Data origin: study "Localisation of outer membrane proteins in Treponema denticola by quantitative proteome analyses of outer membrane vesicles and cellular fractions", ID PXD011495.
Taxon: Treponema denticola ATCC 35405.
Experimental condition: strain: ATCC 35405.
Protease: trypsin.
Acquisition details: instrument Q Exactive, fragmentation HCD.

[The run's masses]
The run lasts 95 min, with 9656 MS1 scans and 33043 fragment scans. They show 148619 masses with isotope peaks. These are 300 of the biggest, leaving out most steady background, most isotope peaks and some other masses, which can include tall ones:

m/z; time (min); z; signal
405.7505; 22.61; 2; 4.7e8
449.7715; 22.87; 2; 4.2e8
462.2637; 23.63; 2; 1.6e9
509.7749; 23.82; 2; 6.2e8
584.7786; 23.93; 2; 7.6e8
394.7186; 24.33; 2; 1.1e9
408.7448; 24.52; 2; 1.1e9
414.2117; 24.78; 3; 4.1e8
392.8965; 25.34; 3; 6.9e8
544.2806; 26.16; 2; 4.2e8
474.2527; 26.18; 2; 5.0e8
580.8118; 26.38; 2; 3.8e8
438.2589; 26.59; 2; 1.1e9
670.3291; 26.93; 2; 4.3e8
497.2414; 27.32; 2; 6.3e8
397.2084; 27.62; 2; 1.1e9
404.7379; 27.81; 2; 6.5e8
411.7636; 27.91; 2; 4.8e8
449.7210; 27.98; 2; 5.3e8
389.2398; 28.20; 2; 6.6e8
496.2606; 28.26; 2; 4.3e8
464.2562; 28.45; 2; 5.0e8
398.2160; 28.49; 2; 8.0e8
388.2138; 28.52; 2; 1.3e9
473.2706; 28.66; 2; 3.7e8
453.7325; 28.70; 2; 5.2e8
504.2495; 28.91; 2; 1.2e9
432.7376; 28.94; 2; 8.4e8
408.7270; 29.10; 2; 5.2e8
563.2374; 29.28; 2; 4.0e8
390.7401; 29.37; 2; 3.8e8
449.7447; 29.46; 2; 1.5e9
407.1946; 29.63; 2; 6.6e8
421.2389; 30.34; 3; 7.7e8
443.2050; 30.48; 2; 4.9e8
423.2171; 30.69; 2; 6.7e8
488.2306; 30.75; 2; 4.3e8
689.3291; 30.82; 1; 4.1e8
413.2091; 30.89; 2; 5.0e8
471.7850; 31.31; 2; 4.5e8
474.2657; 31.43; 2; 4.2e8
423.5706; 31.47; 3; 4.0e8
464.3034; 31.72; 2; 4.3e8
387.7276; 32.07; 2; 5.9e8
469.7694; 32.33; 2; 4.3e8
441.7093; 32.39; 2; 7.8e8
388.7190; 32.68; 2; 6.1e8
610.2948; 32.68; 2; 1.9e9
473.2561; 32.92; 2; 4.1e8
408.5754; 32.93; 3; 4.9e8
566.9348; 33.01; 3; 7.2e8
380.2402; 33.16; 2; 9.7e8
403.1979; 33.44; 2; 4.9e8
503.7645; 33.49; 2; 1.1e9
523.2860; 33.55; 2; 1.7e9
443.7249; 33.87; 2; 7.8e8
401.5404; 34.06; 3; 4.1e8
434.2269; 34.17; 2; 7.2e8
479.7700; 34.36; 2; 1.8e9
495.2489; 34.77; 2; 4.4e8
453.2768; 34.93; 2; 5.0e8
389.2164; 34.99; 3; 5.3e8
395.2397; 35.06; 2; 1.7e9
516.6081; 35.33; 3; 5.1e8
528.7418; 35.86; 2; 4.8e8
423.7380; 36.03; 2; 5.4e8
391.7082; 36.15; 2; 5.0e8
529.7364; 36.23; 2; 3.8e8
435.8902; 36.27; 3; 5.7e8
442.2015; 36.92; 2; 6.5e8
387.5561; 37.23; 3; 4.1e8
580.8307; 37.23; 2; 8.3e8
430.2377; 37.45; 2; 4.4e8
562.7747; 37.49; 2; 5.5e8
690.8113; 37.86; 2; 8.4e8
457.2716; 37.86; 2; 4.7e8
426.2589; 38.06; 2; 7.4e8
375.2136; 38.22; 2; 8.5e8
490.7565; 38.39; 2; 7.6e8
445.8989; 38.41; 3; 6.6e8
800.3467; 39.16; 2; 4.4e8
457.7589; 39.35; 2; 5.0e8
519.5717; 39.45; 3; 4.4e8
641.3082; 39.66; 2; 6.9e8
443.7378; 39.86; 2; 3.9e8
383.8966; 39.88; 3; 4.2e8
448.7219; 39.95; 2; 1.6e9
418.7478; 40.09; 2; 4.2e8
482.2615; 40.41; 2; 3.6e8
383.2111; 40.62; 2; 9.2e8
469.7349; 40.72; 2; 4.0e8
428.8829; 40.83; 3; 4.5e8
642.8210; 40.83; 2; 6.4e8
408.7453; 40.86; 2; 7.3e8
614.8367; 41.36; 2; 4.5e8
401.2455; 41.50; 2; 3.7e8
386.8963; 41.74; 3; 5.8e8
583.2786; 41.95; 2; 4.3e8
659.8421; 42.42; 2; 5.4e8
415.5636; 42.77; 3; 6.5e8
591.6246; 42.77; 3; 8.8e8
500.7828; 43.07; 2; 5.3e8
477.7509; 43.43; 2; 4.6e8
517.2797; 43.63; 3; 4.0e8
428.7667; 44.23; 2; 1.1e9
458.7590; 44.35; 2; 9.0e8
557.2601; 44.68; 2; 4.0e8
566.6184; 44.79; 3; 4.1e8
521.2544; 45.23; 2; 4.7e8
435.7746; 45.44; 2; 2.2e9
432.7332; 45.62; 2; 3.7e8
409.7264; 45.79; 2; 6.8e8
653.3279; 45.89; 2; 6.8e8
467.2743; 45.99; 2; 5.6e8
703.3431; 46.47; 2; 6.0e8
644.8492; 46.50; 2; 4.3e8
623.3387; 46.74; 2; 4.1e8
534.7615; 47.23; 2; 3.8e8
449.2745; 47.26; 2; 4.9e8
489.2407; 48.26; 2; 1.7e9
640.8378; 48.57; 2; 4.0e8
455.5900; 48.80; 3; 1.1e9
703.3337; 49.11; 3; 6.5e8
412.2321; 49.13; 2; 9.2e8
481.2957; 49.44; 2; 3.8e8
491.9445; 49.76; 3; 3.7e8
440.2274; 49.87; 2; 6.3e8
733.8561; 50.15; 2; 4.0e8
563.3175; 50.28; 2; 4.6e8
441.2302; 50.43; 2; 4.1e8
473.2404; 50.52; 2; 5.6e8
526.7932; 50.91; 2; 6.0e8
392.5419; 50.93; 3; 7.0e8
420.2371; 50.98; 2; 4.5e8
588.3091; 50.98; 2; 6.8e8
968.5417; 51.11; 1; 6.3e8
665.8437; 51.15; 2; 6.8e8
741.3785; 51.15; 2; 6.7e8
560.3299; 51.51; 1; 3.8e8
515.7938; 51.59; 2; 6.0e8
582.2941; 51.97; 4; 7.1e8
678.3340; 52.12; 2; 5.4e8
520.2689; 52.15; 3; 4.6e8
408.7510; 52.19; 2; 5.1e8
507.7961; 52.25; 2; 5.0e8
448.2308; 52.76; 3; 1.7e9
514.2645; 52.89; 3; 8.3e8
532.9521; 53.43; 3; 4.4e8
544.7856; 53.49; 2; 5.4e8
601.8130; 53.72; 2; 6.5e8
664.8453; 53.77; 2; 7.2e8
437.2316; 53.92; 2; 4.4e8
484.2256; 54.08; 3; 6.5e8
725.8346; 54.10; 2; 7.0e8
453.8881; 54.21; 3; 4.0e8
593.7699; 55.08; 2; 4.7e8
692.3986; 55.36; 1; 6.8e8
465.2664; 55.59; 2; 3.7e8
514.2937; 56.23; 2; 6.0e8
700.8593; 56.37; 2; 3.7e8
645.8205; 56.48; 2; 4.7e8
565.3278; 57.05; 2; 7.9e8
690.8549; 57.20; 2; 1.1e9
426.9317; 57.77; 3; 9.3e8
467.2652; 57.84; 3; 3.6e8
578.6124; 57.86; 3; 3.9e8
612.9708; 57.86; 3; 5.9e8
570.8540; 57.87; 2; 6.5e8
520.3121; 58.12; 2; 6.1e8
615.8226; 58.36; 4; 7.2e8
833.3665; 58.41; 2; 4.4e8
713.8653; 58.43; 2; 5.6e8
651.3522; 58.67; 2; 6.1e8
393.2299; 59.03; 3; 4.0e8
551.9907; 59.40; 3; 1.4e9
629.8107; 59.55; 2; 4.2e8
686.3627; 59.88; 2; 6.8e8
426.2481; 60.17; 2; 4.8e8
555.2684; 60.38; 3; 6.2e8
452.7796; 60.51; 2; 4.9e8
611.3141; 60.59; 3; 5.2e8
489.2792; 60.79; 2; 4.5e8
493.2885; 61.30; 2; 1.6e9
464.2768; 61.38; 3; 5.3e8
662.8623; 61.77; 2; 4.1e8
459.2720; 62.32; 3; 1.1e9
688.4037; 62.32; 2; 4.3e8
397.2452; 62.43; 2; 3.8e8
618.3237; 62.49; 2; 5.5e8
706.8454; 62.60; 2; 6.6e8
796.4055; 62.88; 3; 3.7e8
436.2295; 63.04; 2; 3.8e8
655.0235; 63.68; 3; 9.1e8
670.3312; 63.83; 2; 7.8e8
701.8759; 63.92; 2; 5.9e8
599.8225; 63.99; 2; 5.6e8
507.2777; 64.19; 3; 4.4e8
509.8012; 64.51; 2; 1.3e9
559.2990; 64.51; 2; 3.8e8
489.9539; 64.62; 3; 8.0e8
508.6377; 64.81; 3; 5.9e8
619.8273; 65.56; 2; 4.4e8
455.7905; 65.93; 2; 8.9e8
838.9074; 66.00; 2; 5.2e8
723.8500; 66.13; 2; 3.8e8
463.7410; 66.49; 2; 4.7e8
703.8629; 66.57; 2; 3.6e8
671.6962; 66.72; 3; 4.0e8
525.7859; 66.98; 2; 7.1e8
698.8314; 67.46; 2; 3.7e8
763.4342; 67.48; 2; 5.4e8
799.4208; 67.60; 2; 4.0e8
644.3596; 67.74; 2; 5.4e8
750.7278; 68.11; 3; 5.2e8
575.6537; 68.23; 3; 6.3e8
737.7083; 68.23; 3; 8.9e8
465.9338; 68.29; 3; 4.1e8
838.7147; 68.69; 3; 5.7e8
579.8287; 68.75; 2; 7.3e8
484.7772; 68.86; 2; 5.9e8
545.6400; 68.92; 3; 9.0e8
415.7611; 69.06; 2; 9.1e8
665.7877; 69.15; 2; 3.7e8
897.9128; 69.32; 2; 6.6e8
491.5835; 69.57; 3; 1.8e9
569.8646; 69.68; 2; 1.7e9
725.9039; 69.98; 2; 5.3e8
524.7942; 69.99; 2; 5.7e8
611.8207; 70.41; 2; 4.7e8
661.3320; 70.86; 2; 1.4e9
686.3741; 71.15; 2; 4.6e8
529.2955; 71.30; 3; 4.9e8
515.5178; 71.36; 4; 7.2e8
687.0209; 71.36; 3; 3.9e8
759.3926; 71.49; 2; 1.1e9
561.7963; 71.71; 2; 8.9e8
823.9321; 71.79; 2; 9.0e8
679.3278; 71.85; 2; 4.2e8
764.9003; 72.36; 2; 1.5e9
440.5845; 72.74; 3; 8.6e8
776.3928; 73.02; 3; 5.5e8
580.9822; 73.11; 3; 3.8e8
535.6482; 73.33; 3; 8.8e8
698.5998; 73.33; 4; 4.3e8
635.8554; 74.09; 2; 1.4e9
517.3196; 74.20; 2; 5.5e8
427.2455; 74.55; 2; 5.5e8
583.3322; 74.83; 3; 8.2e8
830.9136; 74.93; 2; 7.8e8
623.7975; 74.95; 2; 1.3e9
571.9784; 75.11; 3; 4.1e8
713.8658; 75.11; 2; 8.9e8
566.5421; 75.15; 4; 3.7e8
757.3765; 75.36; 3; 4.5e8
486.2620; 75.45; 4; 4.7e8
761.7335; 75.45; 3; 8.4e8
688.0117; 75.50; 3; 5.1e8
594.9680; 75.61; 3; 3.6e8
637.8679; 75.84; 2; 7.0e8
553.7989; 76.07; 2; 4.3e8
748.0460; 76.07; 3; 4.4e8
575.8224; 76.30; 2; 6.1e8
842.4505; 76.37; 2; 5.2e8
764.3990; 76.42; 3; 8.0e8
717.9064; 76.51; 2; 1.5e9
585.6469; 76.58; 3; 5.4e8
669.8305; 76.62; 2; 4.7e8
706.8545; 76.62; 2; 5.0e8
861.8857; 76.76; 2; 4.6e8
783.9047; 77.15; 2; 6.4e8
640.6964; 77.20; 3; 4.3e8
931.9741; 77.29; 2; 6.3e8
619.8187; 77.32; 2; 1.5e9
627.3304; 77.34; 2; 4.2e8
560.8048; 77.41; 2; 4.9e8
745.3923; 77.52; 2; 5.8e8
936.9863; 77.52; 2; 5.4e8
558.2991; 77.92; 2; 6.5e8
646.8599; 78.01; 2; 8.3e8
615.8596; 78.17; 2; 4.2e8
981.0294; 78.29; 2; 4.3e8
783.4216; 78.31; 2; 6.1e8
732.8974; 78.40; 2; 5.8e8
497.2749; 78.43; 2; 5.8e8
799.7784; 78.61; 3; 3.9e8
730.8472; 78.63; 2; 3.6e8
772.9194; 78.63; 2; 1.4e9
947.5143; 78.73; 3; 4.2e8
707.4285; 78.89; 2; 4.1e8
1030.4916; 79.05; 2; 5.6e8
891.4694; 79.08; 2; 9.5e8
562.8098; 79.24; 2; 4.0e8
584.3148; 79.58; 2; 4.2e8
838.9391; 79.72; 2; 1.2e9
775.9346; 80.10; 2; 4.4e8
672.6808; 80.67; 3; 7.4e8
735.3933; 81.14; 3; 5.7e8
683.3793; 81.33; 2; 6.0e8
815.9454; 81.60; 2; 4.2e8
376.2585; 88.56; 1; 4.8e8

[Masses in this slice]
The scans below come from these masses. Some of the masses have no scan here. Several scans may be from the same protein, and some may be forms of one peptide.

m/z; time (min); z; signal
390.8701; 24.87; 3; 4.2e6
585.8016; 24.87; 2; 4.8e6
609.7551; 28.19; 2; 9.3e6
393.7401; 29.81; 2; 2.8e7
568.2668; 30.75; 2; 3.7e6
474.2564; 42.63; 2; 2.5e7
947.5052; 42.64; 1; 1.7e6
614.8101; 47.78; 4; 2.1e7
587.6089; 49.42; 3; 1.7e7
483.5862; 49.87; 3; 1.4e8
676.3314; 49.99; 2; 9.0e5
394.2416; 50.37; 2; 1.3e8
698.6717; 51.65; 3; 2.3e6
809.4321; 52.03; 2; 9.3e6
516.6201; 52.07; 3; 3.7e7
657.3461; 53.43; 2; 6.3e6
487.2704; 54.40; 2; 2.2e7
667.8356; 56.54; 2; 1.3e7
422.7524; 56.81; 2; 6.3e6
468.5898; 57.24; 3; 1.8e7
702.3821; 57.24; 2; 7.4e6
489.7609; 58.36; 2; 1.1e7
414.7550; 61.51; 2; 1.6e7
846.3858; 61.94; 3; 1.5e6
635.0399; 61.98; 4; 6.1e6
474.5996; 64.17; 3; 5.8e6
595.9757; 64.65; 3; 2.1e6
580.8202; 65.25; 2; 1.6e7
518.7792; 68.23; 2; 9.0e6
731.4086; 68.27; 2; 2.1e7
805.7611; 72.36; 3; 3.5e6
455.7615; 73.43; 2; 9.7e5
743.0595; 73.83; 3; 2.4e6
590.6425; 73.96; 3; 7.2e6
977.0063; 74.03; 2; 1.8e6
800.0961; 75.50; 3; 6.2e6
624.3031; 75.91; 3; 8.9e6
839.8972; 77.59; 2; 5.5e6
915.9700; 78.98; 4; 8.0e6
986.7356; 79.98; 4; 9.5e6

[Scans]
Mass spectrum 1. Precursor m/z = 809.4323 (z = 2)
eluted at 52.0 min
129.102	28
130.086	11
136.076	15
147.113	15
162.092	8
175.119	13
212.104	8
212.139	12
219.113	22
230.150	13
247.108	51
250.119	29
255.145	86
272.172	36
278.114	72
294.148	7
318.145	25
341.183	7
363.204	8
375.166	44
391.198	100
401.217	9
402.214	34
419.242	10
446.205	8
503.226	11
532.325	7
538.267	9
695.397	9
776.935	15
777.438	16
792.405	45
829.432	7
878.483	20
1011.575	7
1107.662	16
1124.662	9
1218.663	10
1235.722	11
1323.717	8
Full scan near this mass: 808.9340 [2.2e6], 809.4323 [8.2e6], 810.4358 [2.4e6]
Candidates, best first: unassigned

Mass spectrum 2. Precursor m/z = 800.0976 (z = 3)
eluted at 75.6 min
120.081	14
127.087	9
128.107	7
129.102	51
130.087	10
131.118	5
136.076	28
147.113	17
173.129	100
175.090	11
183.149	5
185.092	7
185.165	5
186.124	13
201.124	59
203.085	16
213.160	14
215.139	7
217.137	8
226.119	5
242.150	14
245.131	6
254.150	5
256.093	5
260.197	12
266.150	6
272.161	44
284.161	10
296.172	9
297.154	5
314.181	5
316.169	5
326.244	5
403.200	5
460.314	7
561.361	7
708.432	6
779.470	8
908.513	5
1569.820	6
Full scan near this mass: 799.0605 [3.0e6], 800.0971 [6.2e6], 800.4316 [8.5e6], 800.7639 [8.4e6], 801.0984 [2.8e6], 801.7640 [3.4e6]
Candidates, best first:
#1 TVAMLQGKPSVYNTEAFTSIIK (very high)
From: Alanine--tRNA ligase (alaS, P61708)
Explained peaks: Imm-F 120.081; y1-H2O 129.102; y1-NH3 130.087; Imm-Y 136.076; y1 147.113; a2 173.129; AM-CO internal 175.090; PS internal 185.092; GK internal 186.124; b2 201.124; AM internal 203.085; ML-CO internal 217.137; LQ internal 242.150; ML internal 245.131; b3-H2O 254.150; y2 260.197; PSV-H2O internal 266.150; b3 272.161; PSV internal 284.161; QGK internal 314.181; AML internal 316.169; b4 403.200; y4 460.314; y5 561.361; y6 708.432; y7 779.470; y8 908.513; y14 1569.820

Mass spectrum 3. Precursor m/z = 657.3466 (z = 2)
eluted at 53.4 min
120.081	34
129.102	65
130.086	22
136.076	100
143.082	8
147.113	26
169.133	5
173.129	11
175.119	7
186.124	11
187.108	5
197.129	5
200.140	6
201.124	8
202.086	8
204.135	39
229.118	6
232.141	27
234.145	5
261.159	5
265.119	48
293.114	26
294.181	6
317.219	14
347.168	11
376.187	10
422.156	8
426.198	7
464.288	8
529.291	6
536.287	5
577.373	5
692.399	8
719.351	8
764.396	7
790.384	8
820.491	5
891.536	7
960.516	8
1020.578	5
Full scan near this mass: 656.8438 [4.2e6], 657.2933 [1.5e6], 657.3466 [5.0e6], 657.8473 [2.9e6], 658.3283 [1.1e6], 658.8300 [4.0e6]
Candidates, best first:
#1 AANPPVIDGNAFK (very high)
From: Bacterial repeat domain-containing protein (TDE_0741, Q73PQ6)
Explained peaks: Imm-F 120.081; y1-H2O 129.102; y1-NH3 130.086; b2 143.082; y1 147.113; y2 294.181; y10++ 529.291; y5 536.287; y7 764.396; y9 960.516

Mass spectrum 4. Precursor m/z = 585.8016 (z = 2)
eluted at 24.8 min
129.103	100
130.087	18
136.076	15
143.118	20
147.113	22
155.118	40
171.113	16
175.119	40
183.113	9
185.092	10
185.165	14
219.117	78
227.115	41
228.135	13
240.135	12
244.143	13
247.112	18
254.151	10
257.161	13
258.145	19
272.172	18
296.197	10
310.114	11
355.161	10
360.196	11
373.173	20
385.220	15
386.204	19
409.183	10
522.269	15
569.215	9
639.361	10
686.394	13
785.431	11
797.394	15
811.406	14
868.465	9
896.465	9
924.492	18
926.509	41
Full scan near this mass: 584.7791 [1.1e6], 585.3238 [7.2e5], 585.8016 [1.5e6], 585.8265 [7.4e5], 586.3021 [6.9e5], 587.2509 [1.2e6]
Candidates, best first:
#1 M(ox)VLGDHVQQK (high)
From: Alanine--tRNA ligase (alaS, P61708)
Explained peaks: y1-H2O 129.103; y1-NH3 130.087; y1 147.113; b2-CH4SO 183.113; a2 219.117; b2 247.112; y2-H2O 257.161; y2-NH3 258.145; b3-CH4SO 296.197; GDH internal 310.114; b3 360.196; y3-H2O 385.220; y3-NH3 386.204; GDHV internal 409.183; y5 639.361; y7 811.406; y8 924.492

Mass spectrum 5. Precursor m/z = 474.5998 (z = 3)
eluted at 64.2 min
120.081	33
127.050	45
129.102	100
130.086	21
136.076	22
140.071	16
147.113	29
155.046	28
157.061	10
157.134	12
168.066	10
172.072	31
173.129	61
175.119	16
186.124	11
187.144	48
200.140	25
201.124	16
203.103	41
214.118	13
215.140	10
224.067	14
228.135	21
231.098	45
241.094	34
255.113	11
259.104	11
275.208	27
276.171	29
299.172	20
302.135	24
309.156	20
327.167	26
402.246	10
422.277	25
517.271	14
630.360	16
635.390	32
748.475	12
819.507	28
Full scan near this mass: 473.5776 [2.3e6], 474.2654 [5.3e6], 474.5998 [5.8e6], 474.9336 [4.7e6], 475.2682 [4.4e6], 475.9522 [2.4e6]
Candidates, best first:
#1 GNSITEAINVFKK with an M+1 precursor (very high)
From: TPR domain protein (TDE_2073, Q73KZ4)
Explained peaks: Imm-F 120.081; y1-H2O 129.102; y1-NH3 130.086; y1 147.113; b2-NH3 155.046; b2 172.072; b3-H2O 241.094; b3 259.104; y2 275.208; AIN internal 299.172; TEA internal 302.135; y3 422.277; y5 635.390; y6 748.475; y7 819.507

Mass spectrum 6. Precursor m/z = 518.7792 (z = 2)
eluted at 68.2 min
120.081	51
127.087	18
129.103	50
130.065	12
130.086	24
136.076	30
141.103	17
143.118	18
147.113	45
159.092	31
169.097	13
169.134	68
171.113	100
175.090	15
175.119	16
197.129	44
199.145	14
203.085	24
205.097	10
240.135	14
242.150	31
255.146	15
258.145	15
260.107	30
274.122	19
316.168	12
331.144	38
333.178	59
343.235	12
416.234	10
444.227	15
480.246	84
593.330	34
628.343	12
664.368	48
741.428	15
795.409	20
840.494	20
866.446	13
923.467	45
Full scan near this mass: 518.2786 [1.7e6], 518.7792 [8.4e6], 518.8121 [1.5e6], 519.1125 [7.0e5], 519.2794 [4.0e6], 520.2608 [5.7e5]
Candidates, best first:
#1 IGAMALFGEK (very high)
From: Alanine--tRNA ligase (alaS, P61708)
Explained peaks: Imm-F 120.081; y1-H2O 129.103; y1-NH3 130.086; a2 143.118; y1 147.113; b2 171.113; AM-CO internal 175.090; AM internal 203.085; FG internal 205.097; b3 242.150; y2-H2O 258.145; GAM internal 260.107; AMA internal 274.122; MAL internal 316.168; GAMA internal 331.144; y3 333.178; a5 416.234; b5 444.227; y4 480.246; y5 593.330; y6 664.368; y7 795.409; y8 866.446; y9 923.467

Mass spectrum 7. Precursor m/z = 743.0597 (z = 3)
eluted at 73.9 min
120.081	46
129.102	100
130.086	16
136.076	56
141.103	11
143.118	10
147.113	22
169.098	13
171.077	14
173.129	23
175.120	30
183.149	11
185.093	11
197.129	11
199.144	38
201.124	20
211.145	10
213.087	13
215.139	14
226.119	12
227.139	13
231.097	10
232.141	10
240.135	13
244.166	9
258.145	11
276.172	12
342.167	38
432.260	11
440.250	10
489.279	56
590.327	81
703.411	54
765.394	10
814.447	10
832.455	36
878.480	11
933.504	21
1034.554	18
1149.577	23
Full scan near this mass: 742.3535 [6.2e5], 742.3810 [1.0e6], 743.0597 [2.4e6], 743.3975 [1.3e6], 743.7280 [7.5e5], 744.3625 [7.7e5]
Candidates, best first:
#1 FKYTGPALTVDTTELTGTVGR (very high)
From: Bacterial repeat domain-containing protein (TDE_0741, Q73PQ6)
Explained peaks: Imm-F 120.081; Imm-Y 136.076; PA-CO internal 141.103; PA internal 169.098; TV-CO internal 173.129; y1 175.120; LT-H2O internal 197.129; TV internal 201.124; TE-H2O internal 213.087; LT internal 215.139; GPA internal 226.119; TE internal 231.097; y2 232.141; GTV-H2O internal 240.135; GTV internal 258.145; b2 276.172; y4 432.260; y5 489.279; y6 590.327; y7 703.411; b7 765.394; y8-H2O 814.447; y8 832.455; b8 878.480; y9 933.504; y10 1034.554; y11 1149.577

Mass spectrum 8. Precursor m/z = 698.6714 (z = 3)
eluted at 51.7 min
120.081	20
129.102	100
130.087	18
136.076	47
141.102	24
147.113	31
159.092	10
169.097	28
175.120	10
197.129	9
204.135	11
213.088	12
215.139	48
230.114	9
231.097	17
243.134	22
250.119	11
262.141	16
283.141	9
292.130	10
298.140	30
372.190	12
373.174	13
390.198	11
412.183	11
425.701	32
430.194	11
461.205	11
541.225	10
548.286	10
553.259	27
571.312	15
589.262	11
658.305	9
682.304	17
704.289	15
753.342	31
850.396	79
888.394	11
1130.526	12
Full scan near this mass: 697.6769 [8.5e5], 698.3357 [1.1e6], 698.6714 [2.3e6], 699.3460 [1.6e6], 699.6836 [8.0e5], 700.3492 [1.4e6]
Candidates, best first: no peptide assigned

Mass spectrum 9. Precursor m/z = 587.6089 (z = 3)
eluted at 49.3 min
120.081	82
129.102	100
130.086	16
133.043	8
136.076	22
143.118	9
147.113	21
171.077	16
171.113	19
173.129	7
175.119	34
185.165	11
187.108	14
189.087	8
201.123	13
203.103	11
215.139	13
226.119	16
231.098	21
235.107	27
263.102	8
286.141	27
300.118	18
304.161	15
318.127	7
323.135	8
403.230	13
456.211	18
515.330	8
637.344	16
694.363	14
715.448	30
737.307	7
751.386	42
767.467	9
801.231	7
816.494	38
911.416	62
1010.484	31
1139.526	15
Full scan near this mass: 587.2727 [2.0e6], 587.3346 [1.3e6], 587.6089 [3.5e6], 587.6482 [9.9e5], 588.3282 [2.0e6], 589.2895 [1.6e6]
Candidates, best first:
#1 IGDFSTEVC(cam)GGPHVER with an M+1 precursor (very high)
From: Alanine--tRNA ligase (alaS, P61708)
Explained peaks: Imm-F 120.081; Imm-C(cam) 133.043; a2 143.118; ST-H2O internal 171.077; b2 171.113; y1 175.119; ST internal 189.087; TE-CO internal 203.103; TE internal 231.098; FS internal 235.107; DF internal 263.102; b3 286.141; STE-H2O internal 300.118; y2 304.161; STE internal 318.127; y3 403.230; y8++ 456.211; y5 637.344; y6 694.363; y7 751.386; y8 911.416; y9 1010.484; y10 1139.526

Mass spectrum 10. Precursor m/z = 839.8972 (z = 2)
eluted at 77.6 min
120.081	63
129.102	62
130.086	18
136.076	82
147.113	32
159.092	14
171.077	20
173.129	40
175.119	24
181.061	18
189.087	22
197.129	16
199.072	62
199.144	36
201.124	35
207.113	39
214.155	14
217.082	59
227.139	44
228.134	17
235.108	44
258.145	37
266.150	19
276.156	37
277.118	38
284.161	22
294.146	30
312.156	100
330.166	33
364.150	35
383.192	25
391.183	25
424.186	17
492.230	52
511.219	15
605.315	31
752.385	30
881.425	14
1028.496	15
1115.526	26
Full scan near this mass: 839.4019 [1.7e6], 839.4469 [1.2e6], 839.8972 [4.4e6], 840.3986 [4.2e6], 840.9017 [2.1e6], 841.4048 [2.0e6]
Candidates, best first:
#1 ESIAYSFEFLTDEK (very high)
From: Alanine--tRNA ligase (alaS, P61708)
Explained peaks: Imm-F 120.081; y1-H2O 129.102; y1-NH3 130.086; Imm-Y 136.076; y1 147.113; SI-CO internal 173.129; a2 189.087; b2-H2O 199.072; SI internal 201.124; AY-CO internal 207.113; b2 217.082; AY internal 235.108; y2-H2O 258.145; y2 276.156; FE internal 277.118; b3-H2O 312.156; b3 330.166; SFE internal 364.150; b4-H2O 383.192; y3 391.183; FEF internal 424.186; y4 492.230; SFEF internal 511.219; y5 605.315; y6 752.385; y7 881.425; y8 1028.496; y9 1115.526

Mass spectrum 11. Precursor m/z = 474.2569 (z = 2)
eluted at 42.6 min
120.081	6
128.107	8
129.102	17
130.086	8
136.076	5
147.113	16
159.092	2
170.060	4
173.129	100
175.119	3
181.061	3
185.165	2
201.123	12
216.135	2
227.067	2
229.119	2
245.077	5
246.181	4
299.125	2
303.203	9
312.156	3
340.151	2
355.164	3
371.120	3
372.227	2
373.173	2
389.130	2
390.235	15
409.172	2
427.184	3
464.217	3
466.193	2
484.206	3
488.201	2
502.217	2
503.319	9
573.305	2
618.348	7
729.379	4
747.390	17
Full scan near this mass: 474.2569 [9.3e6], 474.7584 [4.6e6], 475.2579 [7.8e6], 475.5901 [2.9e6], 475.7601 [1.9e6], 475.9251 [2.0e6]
Candidates, best first:
#1 SIEDISGVK (very high)
From: Alanine--tRNA ligase (alaS, P61708)
Explained peaks: y1-H2O 129.102; y1-NH3 130.086; y1 147.113; a2 173.129; b2 201.123; ED-H2O internal 227.067; DI internal 229.119; ED internal 245.077; y2 246.181; y3 303.203; b3-H2O 312.156; y4-H2O 372.227; DISG internal 373.173; y4 390.235; b4-H2O 427.184; y5 503.319; y6 618.348; y7-H2O 729.379; y7 747.390

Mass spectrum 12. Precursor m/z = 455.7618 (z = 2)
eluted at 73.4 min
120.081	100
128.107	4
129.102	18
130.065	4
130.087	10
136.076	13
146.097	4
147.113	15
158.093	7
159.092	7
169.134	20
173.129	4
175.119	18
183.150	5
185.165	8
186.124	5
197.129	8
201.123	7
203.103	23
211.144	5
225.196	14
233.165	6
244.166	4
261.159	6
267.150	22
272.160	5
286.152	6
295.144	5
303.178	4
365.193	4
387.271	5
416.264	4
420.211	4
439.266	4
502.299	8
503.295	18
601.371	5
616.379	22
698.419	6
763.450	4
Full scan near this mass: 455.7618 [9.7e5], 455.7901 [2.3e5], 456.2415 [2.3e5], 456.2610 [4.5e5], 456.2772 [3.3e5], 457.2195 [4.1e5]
Candidates, best first:
#1 FFLSLAGR (very high)
From: Glycosyl hydrolase, family 3 (TDE_0024, Q73RR1)
Explained peaks: Imm-F 120.081; y1-NH3 158.093; LS-CO internal 173.129; y1 175.119; LS internal 201.123; FL-CO internal 233.165; FL internal 261.159; a2 267.150; SLA internal 272.160; y3-NH3 286.152; b2 295.144; y3 303.178; y4 416.264; y5 503.295; y6 616.379; y7 763.450

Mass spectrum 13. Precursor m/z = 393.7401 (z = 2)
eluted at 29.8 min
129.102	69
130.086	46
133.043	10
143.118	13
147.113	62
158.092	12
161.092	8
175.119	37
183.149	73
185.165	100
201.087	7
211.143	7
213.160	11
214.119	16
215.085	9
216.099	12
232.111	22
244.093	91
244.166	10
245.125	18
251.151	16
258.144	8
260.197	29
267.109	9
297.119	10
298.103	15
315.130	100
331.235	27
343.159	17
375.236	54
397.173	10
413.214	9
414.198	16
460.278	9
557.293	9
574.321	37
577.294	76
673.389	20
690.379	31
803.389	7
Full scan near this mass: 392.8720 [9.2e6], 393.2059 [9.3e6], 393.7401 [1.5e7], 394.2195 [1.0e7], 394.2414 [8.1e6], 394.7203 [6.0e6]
Candidates, best first:
#1 LVNEAIK (very high)
From: Alanine--tRNA ligase (alaS, P61708)
Explained peaks: y1-H2O 129.102; y1-NH3 130.086; y1 147.113; a2 185.165; b2 213.160; y2 260.197; NEA-H2O internal 297.119; NEA internal 315.130; y3 331.235; VNE internal 343.159; VNEA internal 414.198; y4 460.278; y5-NH3 557.293; y5 574.321; y6 673.389

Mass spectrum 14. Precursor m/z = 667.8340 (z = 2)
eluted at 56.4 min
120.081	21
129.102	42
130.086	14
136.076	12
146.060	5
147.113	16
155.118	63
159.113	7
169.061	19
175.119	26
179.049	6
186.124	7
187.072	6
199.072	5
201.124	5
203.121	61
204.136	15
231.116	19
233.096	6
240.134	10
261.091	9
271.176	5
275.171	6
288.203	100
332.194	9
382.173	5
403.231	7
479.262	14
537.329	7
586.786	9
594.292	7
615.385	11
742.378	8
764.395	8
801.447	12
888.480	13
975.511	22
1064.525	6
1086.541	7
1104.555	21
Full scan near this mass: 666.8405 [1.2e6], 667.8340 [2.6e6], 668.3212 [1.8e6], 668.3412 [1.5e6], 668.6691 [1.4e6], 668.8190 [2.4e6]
Candidates, best first:
#1 VMESSGELVDIR (very high)
From: TPR domain protein (TDE_2073, Q73KZ4)
Explained peaks: GE-H2O internal 169.061; y1 175.119; GE internal 187.072; a2 203.121; b2 231.116; ME-CO internal 233.096; ME internal 261.091; y2-NH3 271.176; y2 288.203; y3 403.231; y5 615.385; y7 801.447; y8 888.480; y9 975.511; y10-H2O 1086.541; y10 1104.555

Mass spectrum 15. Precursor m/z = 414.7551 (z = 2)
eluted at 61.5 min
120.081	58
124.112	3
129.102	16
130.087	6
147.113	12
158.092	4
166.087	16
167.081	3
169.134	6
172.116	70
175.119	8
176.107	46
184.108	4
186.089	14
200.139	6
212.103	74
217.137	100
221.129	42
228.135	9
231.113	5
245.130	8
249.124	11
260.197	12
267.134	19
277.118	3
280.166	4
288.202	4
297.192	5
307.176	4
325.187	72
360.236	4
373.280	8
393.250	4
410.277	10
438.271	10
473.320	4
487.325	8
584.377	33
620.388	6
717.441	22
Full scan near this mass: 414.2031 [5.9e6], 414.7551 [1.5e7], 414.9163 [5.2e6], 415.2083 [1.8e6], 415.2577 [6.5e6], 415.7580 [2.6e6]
Candidates, best first:
#1 MLPNLLK (very high)
From: Alanine--tRNA ligase (alaS, P61708)
Explained peaks: y1-H2O 129.102; y1-NH3 130.087; y1 147.113; a2 217.137; b2 245.130; y2 260.197; LPN internal 325.187; y3 373.280; LPNL internal 438.271; y4 487.325; y5 584.377

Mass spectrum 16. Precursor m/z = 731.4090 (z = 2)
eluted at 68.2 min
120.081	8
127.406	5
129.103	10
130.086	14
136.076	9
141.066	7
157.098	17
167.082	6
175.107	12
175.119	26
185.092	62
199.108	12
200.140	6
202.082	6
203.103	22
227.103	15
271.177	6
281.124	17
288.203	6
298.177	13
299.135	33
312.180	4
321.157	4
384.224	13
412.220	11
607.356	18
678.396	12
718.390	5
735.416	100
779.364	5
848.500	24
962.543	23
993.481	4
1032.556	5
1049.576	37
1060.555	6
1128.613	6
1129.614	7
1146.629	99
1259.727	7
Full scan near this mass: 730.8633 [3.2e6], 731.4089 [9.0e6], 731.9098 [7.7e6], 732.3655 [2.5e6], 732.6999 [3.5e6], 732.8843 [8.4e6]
Candidates, best first:
#1 TTLPSNIGAGYVLR (very high)
From: Alanine--tRNA ligase (alaS, P61708)
Explained peaks: Imm-Y 136.076; a2 175.107; y1 175.119; b2-H2O 185.092; SN internal 202.082; b2 203.103; y2-NH3 271.177; PSN-H2O internal 281.124; y2 288.203; b3-H2O 298.177; PSN internal 299.135; LPSN internal 412.220; y5 607.356; y6 678.396; y7-NH3 718.390; y7 735.416; y8 848.500; y9 962.543; y10-NH3 1032.556; y10 1049.576; y11-H2O 1128.613; y11-H2O isotope 1129.614; y11 1146.629

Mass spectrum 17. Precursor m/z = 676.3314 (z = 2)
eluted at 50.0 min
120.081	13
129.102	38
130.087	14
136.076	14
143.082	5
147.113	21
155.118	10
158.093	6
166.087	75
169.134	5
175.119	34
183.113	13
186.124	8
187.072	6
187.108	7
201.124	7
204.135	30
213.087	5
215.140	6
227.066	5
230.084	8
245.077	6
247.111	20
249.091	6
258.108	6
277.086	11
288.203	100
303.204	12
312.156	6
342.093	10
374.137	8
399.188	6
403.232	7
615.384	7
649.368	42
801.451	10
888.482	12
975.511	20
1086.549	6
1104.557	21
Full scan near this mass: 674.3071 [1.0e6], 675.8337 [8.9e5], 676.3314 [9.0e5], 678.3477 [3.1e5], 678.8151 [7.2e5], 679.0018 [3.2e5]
Candidates, best first:
#1 VM(ox)ESSGELVDIR with an M+1 precursor (high)
From: TPR domain protein (TDE_2073, Q73KZ4)
Explained peaks: y1-NH3 158.093; y1 175.119; b2-CH4SO 183.113; b2 247.111; y2 288.203; b3-CH4SO 312.156; b4-CH4SO 399.188; y3 403.232; y5 615.384; y7 801.451; y8 888.482; y9 975.511; y10-H2O 1086.549; y10 1104.557

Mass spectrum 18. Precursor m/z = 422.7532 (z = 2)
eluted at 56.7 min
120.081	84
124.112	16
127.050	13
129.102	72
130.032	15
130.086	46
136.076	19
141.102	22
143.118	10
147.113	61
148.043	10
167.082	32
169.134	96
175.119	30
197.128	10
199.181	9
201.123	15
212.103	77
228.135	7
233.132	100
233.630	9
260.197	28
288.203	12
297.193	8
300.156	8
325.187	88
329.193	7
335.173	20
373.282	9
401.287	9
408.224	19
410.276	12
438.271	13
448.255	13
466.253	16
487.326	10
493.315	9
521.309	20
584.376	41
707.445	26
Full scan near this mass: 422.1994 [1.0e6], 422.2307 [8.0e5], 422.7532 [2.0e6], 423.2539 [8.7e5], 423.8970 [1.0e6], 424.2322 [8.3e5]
Relative to scan 15, the neutral mass is about 16.00 Da heavier. The peaks in common include that scan's y1, y2, y3, y4 and y5.
Candidates, best first:
#1 M(ox)LPNLLK (very high)
From: Alanine--tRNA ligase (alaS, P61708)
Explained peaks: y1-H2O 129.102; y1-NH3 130.086; y1 147.113; b2-CH4SO 197.128; a2 233.132; y2 260.197; LPN internal 325.187; y3 373.282; b4-CH4SO 408.224; LPNL internal 438.271; y4 487.326; b5-CH4SO 521.309; y5 584.376

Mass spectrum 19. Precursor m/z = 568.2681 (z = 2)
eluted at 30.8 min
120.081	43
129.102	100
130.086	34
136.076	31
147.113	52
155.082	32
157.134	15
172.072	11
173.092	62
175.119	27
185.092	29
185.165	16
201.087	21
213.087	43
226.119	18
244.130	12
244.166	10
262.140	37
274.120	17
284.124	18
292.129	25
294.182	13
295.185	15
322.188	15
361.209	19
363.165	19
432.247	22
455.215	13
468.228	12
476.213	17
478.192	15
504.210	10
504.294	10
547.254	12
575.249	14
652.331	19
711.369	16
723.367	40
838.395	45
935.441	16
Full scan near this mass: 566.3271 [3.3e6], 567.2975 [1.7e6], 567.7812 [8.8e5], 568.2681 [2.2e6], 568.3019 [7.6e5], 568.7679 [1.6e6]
Candidates, best first:
#1 AEPDAGYAVDK (very high)
From: Bacterial repeat domain-containing protein (TDE_0741, Q73PQ6)
Explained peaks: y1-H2O 129.102; y1-NH3 130.086; Imm-Y 136.076; y1 147.113; a2 173.092; PD-CO internal 185.092; b2 201.087; PD internal 213.087; y2-H2O 244.130; y2 262.140; PDA internal 284.124; AGY internal 292.129; y3 361.209; AGYA internal 363.165; y4 432.247; y9++ 468.228; PDAGY internal 504.210; PDAGYA internal 575.249; y6 652.331; y7 723.367; y8 838.395; y9 935.441

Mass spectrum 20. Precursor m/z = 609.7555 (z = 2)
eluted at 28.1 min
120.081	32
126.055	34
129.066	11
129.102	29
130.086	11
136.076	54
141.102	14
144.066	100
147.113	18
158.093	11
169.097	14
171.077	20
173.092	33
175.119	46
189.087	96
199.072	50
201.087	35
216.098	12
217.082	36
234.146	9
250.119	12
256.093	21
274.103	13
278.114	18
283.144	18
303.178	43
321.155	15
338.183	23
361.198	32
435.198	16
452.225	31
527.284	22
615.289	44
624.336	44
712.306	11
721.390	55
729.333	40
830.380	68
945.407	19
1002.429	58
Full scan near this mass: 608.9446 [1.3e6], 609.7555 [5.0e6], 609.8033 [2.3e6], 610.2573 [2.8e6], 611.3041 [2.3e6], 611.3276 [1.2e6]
Candidates, best first:
#1 DTGDTNYNYR (very high)
From: TPR domain protein (TDE_2073, Q73KZ4)
Explained peaks: Imm-Y 136.076; y1-NH3 158.093; y1 175.119; a2 189.087; b2-H2O 199.072; TN internal 216.098; b2 217.082; NY-CO internal 250.119; b3-H2O 256.093; b3 274.103; NY internal 278.114; y2-NH3 321.155; y2 338.183; y3-NH3 435.198; y3 452.225; y4 615.289; y5-NH3 712.306; y5 729.333; y6 830.380; y7 945.407; y8 1002.429

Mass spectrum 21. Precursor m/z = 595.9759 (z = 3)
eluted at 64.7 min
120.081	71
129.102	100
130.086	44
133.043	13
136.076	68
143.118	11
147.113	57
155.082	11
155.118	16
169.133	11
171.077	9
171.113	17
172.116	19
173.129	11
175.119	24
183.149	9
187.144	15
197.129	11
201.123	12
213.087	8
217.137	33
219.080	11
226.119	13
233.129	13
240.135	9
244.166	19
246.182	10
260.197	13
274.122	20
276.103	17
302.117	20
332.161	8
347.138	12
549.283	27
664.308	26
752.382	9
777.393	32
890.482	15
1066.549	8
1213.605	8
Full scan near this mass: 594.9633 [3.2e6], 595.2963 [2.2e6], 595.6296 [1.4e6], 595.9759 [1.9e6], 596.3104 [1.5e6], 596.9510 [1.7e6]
Candidates, best first:
#1 IGAM(ox)ALFGEKYEDVVK (very high)
From: Alanine--tRNA ligase (alaS, P61708)
Explained peaks: Imm-F 120.081; y1-H2O 129.102; y1-NH3 130.086; Imm-Y 136.076; a2 143.118; y1 147.113; b2 171.113; y3++ 173.129; AM(ox) internal 219.080; y2 246.182; GAM(ox) internal 276.103; GAM(ox)A internal 347.138; y6 752.382; b8 777.393; y9 1066.549; y10 1213.605

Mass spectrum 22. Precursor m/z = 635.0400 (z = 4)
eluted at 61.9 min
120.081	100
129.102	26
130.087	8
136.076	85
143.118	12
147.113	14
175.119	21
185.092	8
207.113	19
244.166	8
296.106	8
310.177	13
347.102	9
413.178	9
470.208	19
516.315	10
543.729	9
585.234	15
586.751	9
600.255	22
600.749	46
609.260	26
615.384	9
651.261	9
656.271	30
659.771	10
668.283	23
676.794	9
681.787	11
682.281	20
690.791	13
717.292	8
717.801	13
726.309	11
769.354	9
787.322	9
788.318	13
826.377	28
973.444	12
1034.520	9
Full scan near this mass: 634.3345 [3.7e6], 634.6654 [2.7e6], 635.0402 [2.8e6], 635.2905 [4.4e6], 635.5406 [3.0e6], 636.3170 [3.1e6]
Candidates, best first:
#1 QC(cam)LEHHPSNNYALFGLADC(cam)YK (very high)
From: TPR domain protein (TDE_2073, Q73KZ4)
Explained peaks: Imm-F 120.081; y1-H2O 129.102; y1-NH3 130.087; Imm-Y 136.076; y1 147.113; PS internal 185.092; y2 310.177; ADC(cam) internal 347.102; PSNN internal 413.178; y3 470.208; b9-NH3++ 543.729; y4 585.234; b10-H2O++ 600.255; b10-NH3++ 600.749; b10++ 609.260; b5-NH3 651.261; y5 656.271; b5 668.283; b11-H2O++ 681.787; b11-NH3++ 682.281; b11++ 690.791; b12-NH3++ 717.801; b12++ 726.309; y6 769.354; b6-NH3 788.318; y7 826.377; y8 973.444

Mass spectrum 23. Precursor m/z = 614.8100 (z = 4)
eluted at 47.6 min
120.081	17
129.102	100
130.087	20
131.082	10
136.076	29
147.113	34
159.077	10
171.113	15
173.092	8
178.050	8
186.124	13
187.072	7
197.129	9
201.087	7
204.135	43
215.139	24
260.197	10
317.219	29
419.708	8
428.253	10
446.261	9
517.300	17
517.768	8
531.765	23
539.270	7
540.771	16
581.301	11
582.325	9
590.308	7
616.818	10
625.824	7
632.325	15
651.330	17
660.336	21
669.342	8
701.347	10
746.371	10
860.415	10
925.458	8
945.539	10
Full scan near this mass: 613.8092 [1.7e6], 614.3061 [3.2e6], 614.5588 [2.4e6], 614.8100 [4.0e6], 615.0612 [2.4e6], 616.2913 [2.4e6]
Candidates, best first: no peptide assigned

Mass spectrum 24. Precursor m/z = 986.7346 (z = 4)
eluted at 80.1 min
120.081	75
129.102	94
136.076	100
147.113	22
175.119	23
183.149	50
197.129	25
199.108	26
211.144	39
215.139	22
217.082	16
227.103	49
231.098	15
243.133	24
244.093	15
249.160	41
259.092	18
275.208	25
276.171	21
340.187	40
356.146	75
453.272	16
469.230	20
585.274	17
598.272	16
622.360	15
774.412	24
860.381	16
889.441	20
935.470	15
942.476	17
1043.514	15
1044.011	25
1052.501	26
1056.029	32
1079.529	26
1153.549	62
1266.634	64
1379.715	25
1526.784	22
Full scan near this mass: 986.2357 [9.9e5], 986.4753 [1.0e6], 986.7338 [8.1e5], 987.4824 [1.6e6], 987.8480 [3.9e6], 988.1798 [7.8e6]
Candidates, best first:
#1 LYDTYGFPIELTEELASESGLTVNREEFDEAFKK with an M+3 precursor (low)
From: Alanine--tRNA ligase (alaS, P61708), if the peptide is right
Explained peaks: Imm-F 120.081; y1-H2O 129.102; Imm-Y 136.076; y1 147.113; a2 249.160; y2 275.208; PIE internal 340.187; PIEL internal 453.272; y5 622.360; b7 860.381; y16++ 935.470; y18++ 1043.514; y18++ isotope 1044.011; b9-H2O 1052.501

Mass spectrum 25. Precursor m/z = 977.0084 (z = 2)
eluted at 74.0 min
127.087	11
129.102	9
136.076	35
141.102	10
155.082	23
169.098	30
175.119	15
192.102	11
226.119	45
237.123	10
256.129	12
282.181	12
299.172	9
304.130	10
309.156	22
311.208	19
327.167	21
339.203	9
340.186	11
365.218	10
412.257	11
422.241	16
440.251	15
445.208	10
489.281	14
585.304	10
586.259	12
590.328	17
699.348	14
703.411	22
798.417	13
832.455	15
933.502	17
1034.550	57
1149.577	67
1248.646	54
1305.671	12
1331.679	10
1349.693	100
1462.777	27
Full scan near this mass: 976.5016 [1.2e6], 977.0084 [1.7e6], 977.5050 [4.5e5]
Candidates, best first:
#1 YTGPALTVDTTELTGTVGR with an M+1 precursor (very high)
From: Bacterial repeat domain-containing protein (TDE_0741, Q73PQ6)
Explained peaks: GP-CO internal 127.087; Imm-Y 136.076; PA-CO internal 141.102; GP internal 155.082; PA internal 169.098; y1 175.119; GPA internal 226.119; a2 237.123; TGP internal 256.129; PAL internal 282.181; b3-H2O 304.130; TGPA internal 327.167; GPAL internal 339.203; y5 489.281; b6-H2O 585.304; y6 590.328; y7 703.411; y8 832.455; y9 933.502; y10 1034.550; y11 1149.577; y12 1248.646; y13-H2O 1331.679; y13 1349.693; y14 1462.777

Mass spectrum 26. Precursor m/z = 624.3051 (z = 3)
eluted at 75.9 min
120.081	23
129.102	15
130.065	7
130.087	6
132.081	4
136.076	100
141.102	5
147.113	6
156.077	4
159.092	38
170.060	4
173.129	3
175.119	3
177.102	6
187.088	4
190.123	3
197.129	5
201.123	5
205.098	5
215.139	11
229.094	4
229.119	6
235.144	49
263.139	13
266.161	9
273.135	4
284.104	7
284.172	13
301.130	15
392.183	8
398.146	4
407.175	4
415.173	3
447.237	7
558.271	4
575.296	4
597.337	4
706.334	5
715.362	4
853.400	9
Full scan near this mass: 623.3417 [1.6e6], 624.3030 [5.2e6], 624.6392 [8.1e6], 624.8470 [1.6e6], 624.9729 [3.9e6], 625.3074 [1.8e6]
Candidates, best first:
#1 YVEIWNNVFMQYHK (very high)
From: Alanine--tRNA ligase (alaS, P61708)
Explained peaks: Imm-F 120.081; y1-H2O 129.102; y1-NH3 130.087; Imm-Y 136.076; y1 147.113; Imm-W 159.092; VE-CO internal 201.123; NN internal 229.094; VE internal 229.119; a2 235.144; b2 263.139; y2-H2O 266.161; WN-CO internal 273.135; y2 284.172; WN internal 301.130; b3 392.183; FMQ internal 407.175; WNN internal 415.173; y3 447.237; y4-NH3 558.271; y4 575.296; y5 706.334; y6 853.400

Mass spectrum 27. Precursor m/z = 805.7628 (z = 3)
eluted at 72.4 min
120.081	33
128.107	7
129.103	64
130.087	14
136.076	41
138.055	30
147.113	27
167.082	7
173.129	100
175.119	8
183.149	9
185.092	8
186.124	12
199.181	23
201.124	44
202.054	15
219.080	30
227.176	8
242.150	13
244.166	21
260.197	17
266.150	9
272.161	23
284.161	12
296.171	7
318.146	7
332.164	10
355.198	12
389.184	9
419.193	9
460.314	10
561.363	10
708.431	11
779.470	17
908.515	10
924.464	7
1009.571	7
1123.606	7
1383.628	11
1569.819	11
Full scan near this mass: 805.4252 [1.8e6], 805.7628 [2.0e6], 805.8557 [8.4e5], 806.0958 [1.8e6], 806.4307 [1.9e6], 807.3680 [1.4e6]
Candidates, best first:
#1 TVAM(ox)LQGKPSVYNTEAFTSIIK with an M+1 precursor (very high)
From: Alanine--tRNA ligase (alaS, P61708)
Explained peaks: Imm-F 120.081; y1-H2O 129.103; y1-NH3 130.087; Imm-Y 136.076; y1 147.113; PS-H2O internal 167.082; a2 173.129; PS internal 185.092; GK internal 186.124; II-CO internal 199.181; b2 201.124; AM(ox) internal 219.080; II internal 227.176; LQ internal 242.150; a3 244.166; y2 260.197; PSV-H2O internal 266.150; b3 272.161; PSV internal 284.161; VAM(ox) internal 318.146; AM(ox)L internal 332.164; b4-CH4SO 355.198; M(ox)LQ internal 389.184; b4 419.193; y4 460.314; y5 561.363; y6 708.431; y7 779.470; y8 908.515; y10 1123.606; y14 1569.819

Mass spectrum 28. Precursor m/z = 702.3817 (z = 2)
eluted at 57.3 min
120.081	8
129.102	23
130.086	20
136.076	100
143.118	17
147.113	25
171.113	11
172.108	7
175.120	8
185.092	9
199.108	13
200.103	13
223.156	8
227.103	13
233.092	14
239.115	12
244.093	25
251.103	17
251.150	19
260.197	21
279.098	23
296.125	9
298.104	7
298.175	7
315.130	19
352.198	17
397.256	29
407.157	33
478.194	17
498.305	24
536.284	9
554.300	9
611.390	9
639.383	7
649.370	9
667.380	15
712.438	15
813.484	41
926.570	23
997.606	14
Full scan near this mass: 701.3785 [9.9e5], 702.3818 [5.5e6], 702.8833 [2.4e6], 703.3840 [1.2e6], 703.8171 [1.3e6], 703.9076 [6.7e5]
Candidates, best first:
#1 YDQAITTLTHLK (very high)
From: TPR domain protein (TDE_2073, Q73KZ4)
Explained peaks: y1-H2O 129.102; y1-NH3 130.086; Imm-Y 136.076; y1 147.113; QA-CO internal 172.108; QA internal 200.103; HL-CO internal 223.156; TH internal 239.115; DQ internal 244.093; a2 251.103; HL internal 251.150; y2 260.197; b2 279.098; DQA internal 315.130; LTH internal 352.198; y3 397.256; b3 407.157; b4 478.194; y4 498.305; y5 611.390; y6 712.438; y7 813.484; y8 926.570; y9 997.606

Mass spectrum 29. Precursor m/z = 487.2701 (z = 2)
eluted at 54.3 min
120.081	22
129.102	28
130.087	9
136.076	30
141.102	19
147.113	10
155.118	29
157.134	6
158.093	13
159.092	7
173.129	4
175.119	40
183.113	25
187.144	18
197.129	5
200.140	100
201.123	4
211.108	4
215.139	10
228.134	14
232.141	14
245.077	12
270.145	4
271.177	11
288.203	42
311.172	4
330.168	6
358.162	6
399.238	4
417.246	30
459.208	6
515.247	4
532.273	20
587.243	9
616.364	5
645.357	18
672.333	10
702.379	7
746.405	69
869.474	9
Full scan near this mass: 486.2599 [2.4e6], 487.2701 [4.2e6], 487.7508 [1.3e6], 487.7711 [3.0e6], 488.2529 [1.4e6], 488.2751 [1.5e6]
Candidates, best first:
#1 NITIDELR (very high)
From: Alanine--tRNA ligase (alaS, P61708)
Explained peaks: y1-NH3 158.093; y1 175.119; IT-CO internal 187.144; IT-H2O internal 197.129; a2 200.140; b2-NH3 211.108; IT internal 215.139; b2 228.134; DE internal 245.077; y2-NH3 271.177; y2 288.203; b3-H2O 311.172; TID internal 330.168; IDE internal 358.162; y3-H2O 399.238; y3 417.246; TIDE internal 459.208; y4-NH3 515.247; y4 532.273; y5 645.357; y6 746.405

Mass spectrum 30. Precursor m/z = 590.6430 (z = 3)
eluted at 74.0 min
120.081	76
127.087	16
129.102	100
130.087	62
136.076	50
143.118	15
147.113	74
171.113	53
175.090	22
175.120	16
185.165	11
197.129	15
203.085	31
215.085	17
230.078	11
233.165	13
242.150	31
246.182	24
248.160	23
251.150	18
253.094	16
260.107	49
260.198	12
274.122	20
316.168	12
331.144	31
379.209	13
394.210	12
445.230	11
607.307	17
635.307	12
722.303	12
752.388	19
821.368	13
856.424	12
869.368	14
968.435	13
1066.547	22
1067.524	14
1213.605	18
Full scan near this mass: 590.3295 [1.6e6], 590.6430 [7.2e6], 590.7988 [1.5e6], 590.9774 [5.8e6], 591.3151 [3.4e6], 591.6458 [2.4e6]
Against scan 21, the neutral mass is about 16.00 Da lighter. The peaks in common include scan 21's b2, y1, y2, y6, y9 and y10.
Candidates, best first:
#1 IGAMALFGEKYEDVVK (high)
From: Alanine--tRNA ligase (alaS, P61708)
Explained peaks: Imm-F 120.081; y1-H2O 129.102; y1-NH3 130.087; Imm-Y 136.076; a2 143.118; y1 147.113; b2 171.113; AM-CO internal 175.090; AM internal 203.085; b3 242.150; y2 246.182; GAM internal 260.107; AMA internal 274.122; MAL internal 316.168; GAMA internal 331.144; y10++ 607.307; y6 752.388; y9 1066.547; y10 1213.605

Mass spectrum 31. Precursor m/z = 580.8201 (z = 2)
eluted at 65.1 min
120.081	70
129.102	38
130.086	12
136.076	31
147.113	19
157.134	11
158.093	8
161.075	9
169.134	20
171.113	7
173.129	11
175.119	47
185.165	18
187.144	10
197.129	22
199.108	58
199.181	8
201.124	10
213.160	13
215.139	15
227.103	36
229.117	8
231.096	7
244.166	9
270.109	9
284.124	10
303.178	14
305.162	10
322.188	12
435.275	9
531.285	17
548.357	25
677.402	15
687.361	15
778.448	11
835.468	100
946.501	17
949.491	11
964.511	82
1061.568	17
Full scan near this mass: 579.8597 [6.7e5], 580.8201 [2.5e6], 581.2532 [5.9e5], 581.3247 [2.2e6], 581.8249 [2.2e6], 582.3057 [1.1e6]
Candidates, best first:
#1 VPEGTELIFR (very high)
From: Bacterial repeat domain-containing protein (TDE_0741, Q73PQ6)
Explained peaks: Imm-F 120.081; y1-NH3 158.093; a2 169.134; y1 175.119; b2 197.129; PE-CO internal 199.108; PE internal 227.103; TE internal 231.096; PEG internal 284.124; y2-NH3 305.162; y2 322.188; y3 435.275; y9++ 531.285; y4 548.357; y5 677.402; y6 778.448; y7 835.468; y8-H2O 946.501; y8 964.511; y9 1061.568

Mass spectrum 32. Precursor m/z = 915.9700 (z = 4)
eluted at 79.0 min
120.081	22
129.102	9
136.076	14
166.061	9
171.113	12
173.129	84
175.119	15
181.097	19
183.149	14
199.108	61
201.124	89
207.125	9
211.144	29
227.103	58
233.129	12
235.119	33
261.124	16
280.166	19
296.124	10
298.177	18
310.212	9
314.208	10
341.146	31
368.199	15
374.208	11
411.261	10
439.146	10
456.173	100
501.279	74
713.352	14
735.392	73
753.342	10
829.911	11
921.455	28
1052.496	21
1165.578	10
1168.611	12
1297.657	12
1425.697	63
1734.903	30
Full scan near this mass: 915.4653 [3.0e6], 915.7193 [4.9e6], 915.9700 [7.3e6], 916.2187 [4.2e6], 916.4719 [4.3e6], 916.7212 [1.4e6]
Candidates, best first:
#1 SLIPENDPTVLFTTAGMHPLVPYLMGEPHPAGTR with an M+2 precursor (high)
From: Alanine--tRNA ligase (alaS, P61708)
Explained peaks: Imm-F 120.081; Imm-Y 136.076; PT-CO internal 171.113; a2 173.129; y1 175.119; PT-H2O internal 181.097; IP-CO internal 183.149; PT internal 199.108; b2 201.124; HP-CO internal 207.125; IP internal 211.144; PE internal 227.103; PY-CO internal 233.129; HP internal 235.119; PY internal 261.124; PTV-H2O internal 280.166; PTV internal 298.177; PLV internal 310.212; b3 314.208; PEN internal 341.146; y7++ 368.199; PYL internal 374.208; b4 411.261; PEND internal 456.173; y5 501.279; y13++ 713.352; y7 735.392; y9 921.455; y10 1052.496; y11 1165.578; y13 1425.697; y16 1734.903

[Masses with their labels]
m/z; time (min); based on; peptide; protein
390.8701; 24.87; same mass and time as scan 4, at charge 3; M(ox)VLGDHVQQK; alaS
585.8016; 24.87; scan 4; M(ox)VLGDHVQQK; alaS
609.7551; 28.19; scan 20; DTGDTNYNYR; TPR domain protein (Q73KZ4)
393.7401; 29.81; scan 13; LVNEAIK; alaS
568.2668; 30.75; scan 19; AEPDAGYAVDK; Bacterial repeat domain-containing protein (Q73PQ6)
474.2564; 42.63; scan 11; SIEDISGVK; alaS
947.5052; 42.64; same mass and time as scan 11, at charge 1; SIEDISGVK; alaS
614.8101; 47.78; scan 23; unlabelled; -
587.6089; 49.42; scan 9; IGDFSTEVC(cam)GGPHVER with an M+1 precursor; alaS
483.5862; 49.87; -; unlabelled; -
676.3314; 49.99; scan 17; VM(ox)ESSGELVDIR with an M+1 precursor; TPR domain protein (Q73KZ4)
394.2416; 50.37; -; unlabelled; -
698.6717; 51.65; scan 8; unlabelled; -
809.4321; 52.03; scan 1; unlabelled; -
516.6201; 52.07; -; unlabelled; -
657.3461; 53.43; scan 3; AANPPVIDGNAFK; Bacterial repeat domain-containing protein (Q73PQ6)
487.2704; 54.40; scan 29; NITIDELR; alaS
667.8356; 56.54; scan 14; VMESSGELVDIR; TPR domain protein (Q73KZ4)
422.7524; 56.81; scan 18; M(ox)LPNLLK; alaS
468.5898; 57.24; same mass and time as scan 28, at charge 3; YDQAITTLTHLK; TPR domain protein (Q73KZ4)
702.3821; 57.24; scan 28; YDQAITTLTHLK; TPR domain protein (Q73KZ4)
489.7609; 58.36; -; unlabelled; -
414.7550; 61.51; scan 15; MLPNLLK; alaS
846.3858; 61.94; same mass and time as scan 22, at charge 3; QC(cam)LEHHPSNNYALFGLADC(cam)YK; TPR domain protein (Q73KZ4)
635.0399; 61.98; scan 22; QC(cam)LEHHPSNNYALFGLADC(cam)YK; TPR domain protein (Q73KZ4)
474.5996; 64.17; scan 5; GNSITEAINVFKK with an M+1 precursor; TPR domain protein (Q73KZ4)
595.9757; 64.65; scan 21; IGAM(ox)ALFGEKYEDVVK; alaS
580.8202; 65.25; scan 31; VPEGTELIFR; Bacterial repeat domain-containing protein (Q73PQ6)
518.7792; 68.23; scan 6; IGAMALFGEK; alaS
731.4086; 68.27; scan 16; TTLPSNIGAGYVLR; alaS
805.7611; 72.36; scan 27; TVAM(ox)LQGKPSVYNTEAFTSIIK with an M+1 precursor; alaS
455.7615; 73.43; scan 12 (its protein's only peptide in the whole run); FFLSLAGR; Glycosyl hydrolase, family 3 (Q73RR1) (rests on one peptide)
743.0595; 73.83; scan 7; FKYTGPALTVDTTELTGTVGR; Bacterial repeat domain-containing protein (Q73PQ6)
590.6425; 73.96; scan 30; IGAMALFGEKYEDVVK; alaS
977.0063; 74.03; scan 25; YTGPALTVDTTELTGTVGR with an M+1 precursor; Bacterial repeat domain-containing protein (Q73PQ6)
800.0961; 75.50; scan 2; TVAMLQGKPSVYNTEAFTSIIK; alaS
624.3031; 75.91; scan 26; YVEIWNNVFMQYHK; alaS
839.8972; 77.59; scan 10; ESIAYSFEFLTDEK; alaS
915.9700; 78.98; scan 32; SLIPENDPTVLFTTAGMHPLVPYLMGEPHPAGTR with an M+2 precursor; alaS
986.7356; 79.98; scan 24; LYDTYGFPIELTEELASESGLTVNREEFDEAFKK with an M+3 precursor (uncertain); alaS, if the peptide is right

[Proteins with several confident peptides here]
- Scans 2, 4, 6, 9, 10, 11, 13, 15, 16, 18, 21, 26, 27, 29, 30 and 32: 13 peptides of Alanine--tRNA ligase (alaS, P61708). These scans cover residues 4-11, 30-63, 103-116, 203-216, 239-269, 299-312, 382-388, 475-484, 514-520, 538-553 and 557-572 of its 600 residues. Scan 24 may belong here too.
- Scans 3, 7, 19, 25 and 31: 5 peptides of Bacterial repeat domain-containing protein (TDE_0741, Q73PQ6). These scans cover residues 159-179, 296-316 and 611-623 of its 657 residues.
- Scans 5, 14, 17, 20, 22 and 28: 5 peptides of TPR domain protein (TDE_2073, Q73KZ4). These scans cover residues 73-85, 119-139, 222-233 and 349-370 of its 417 residues.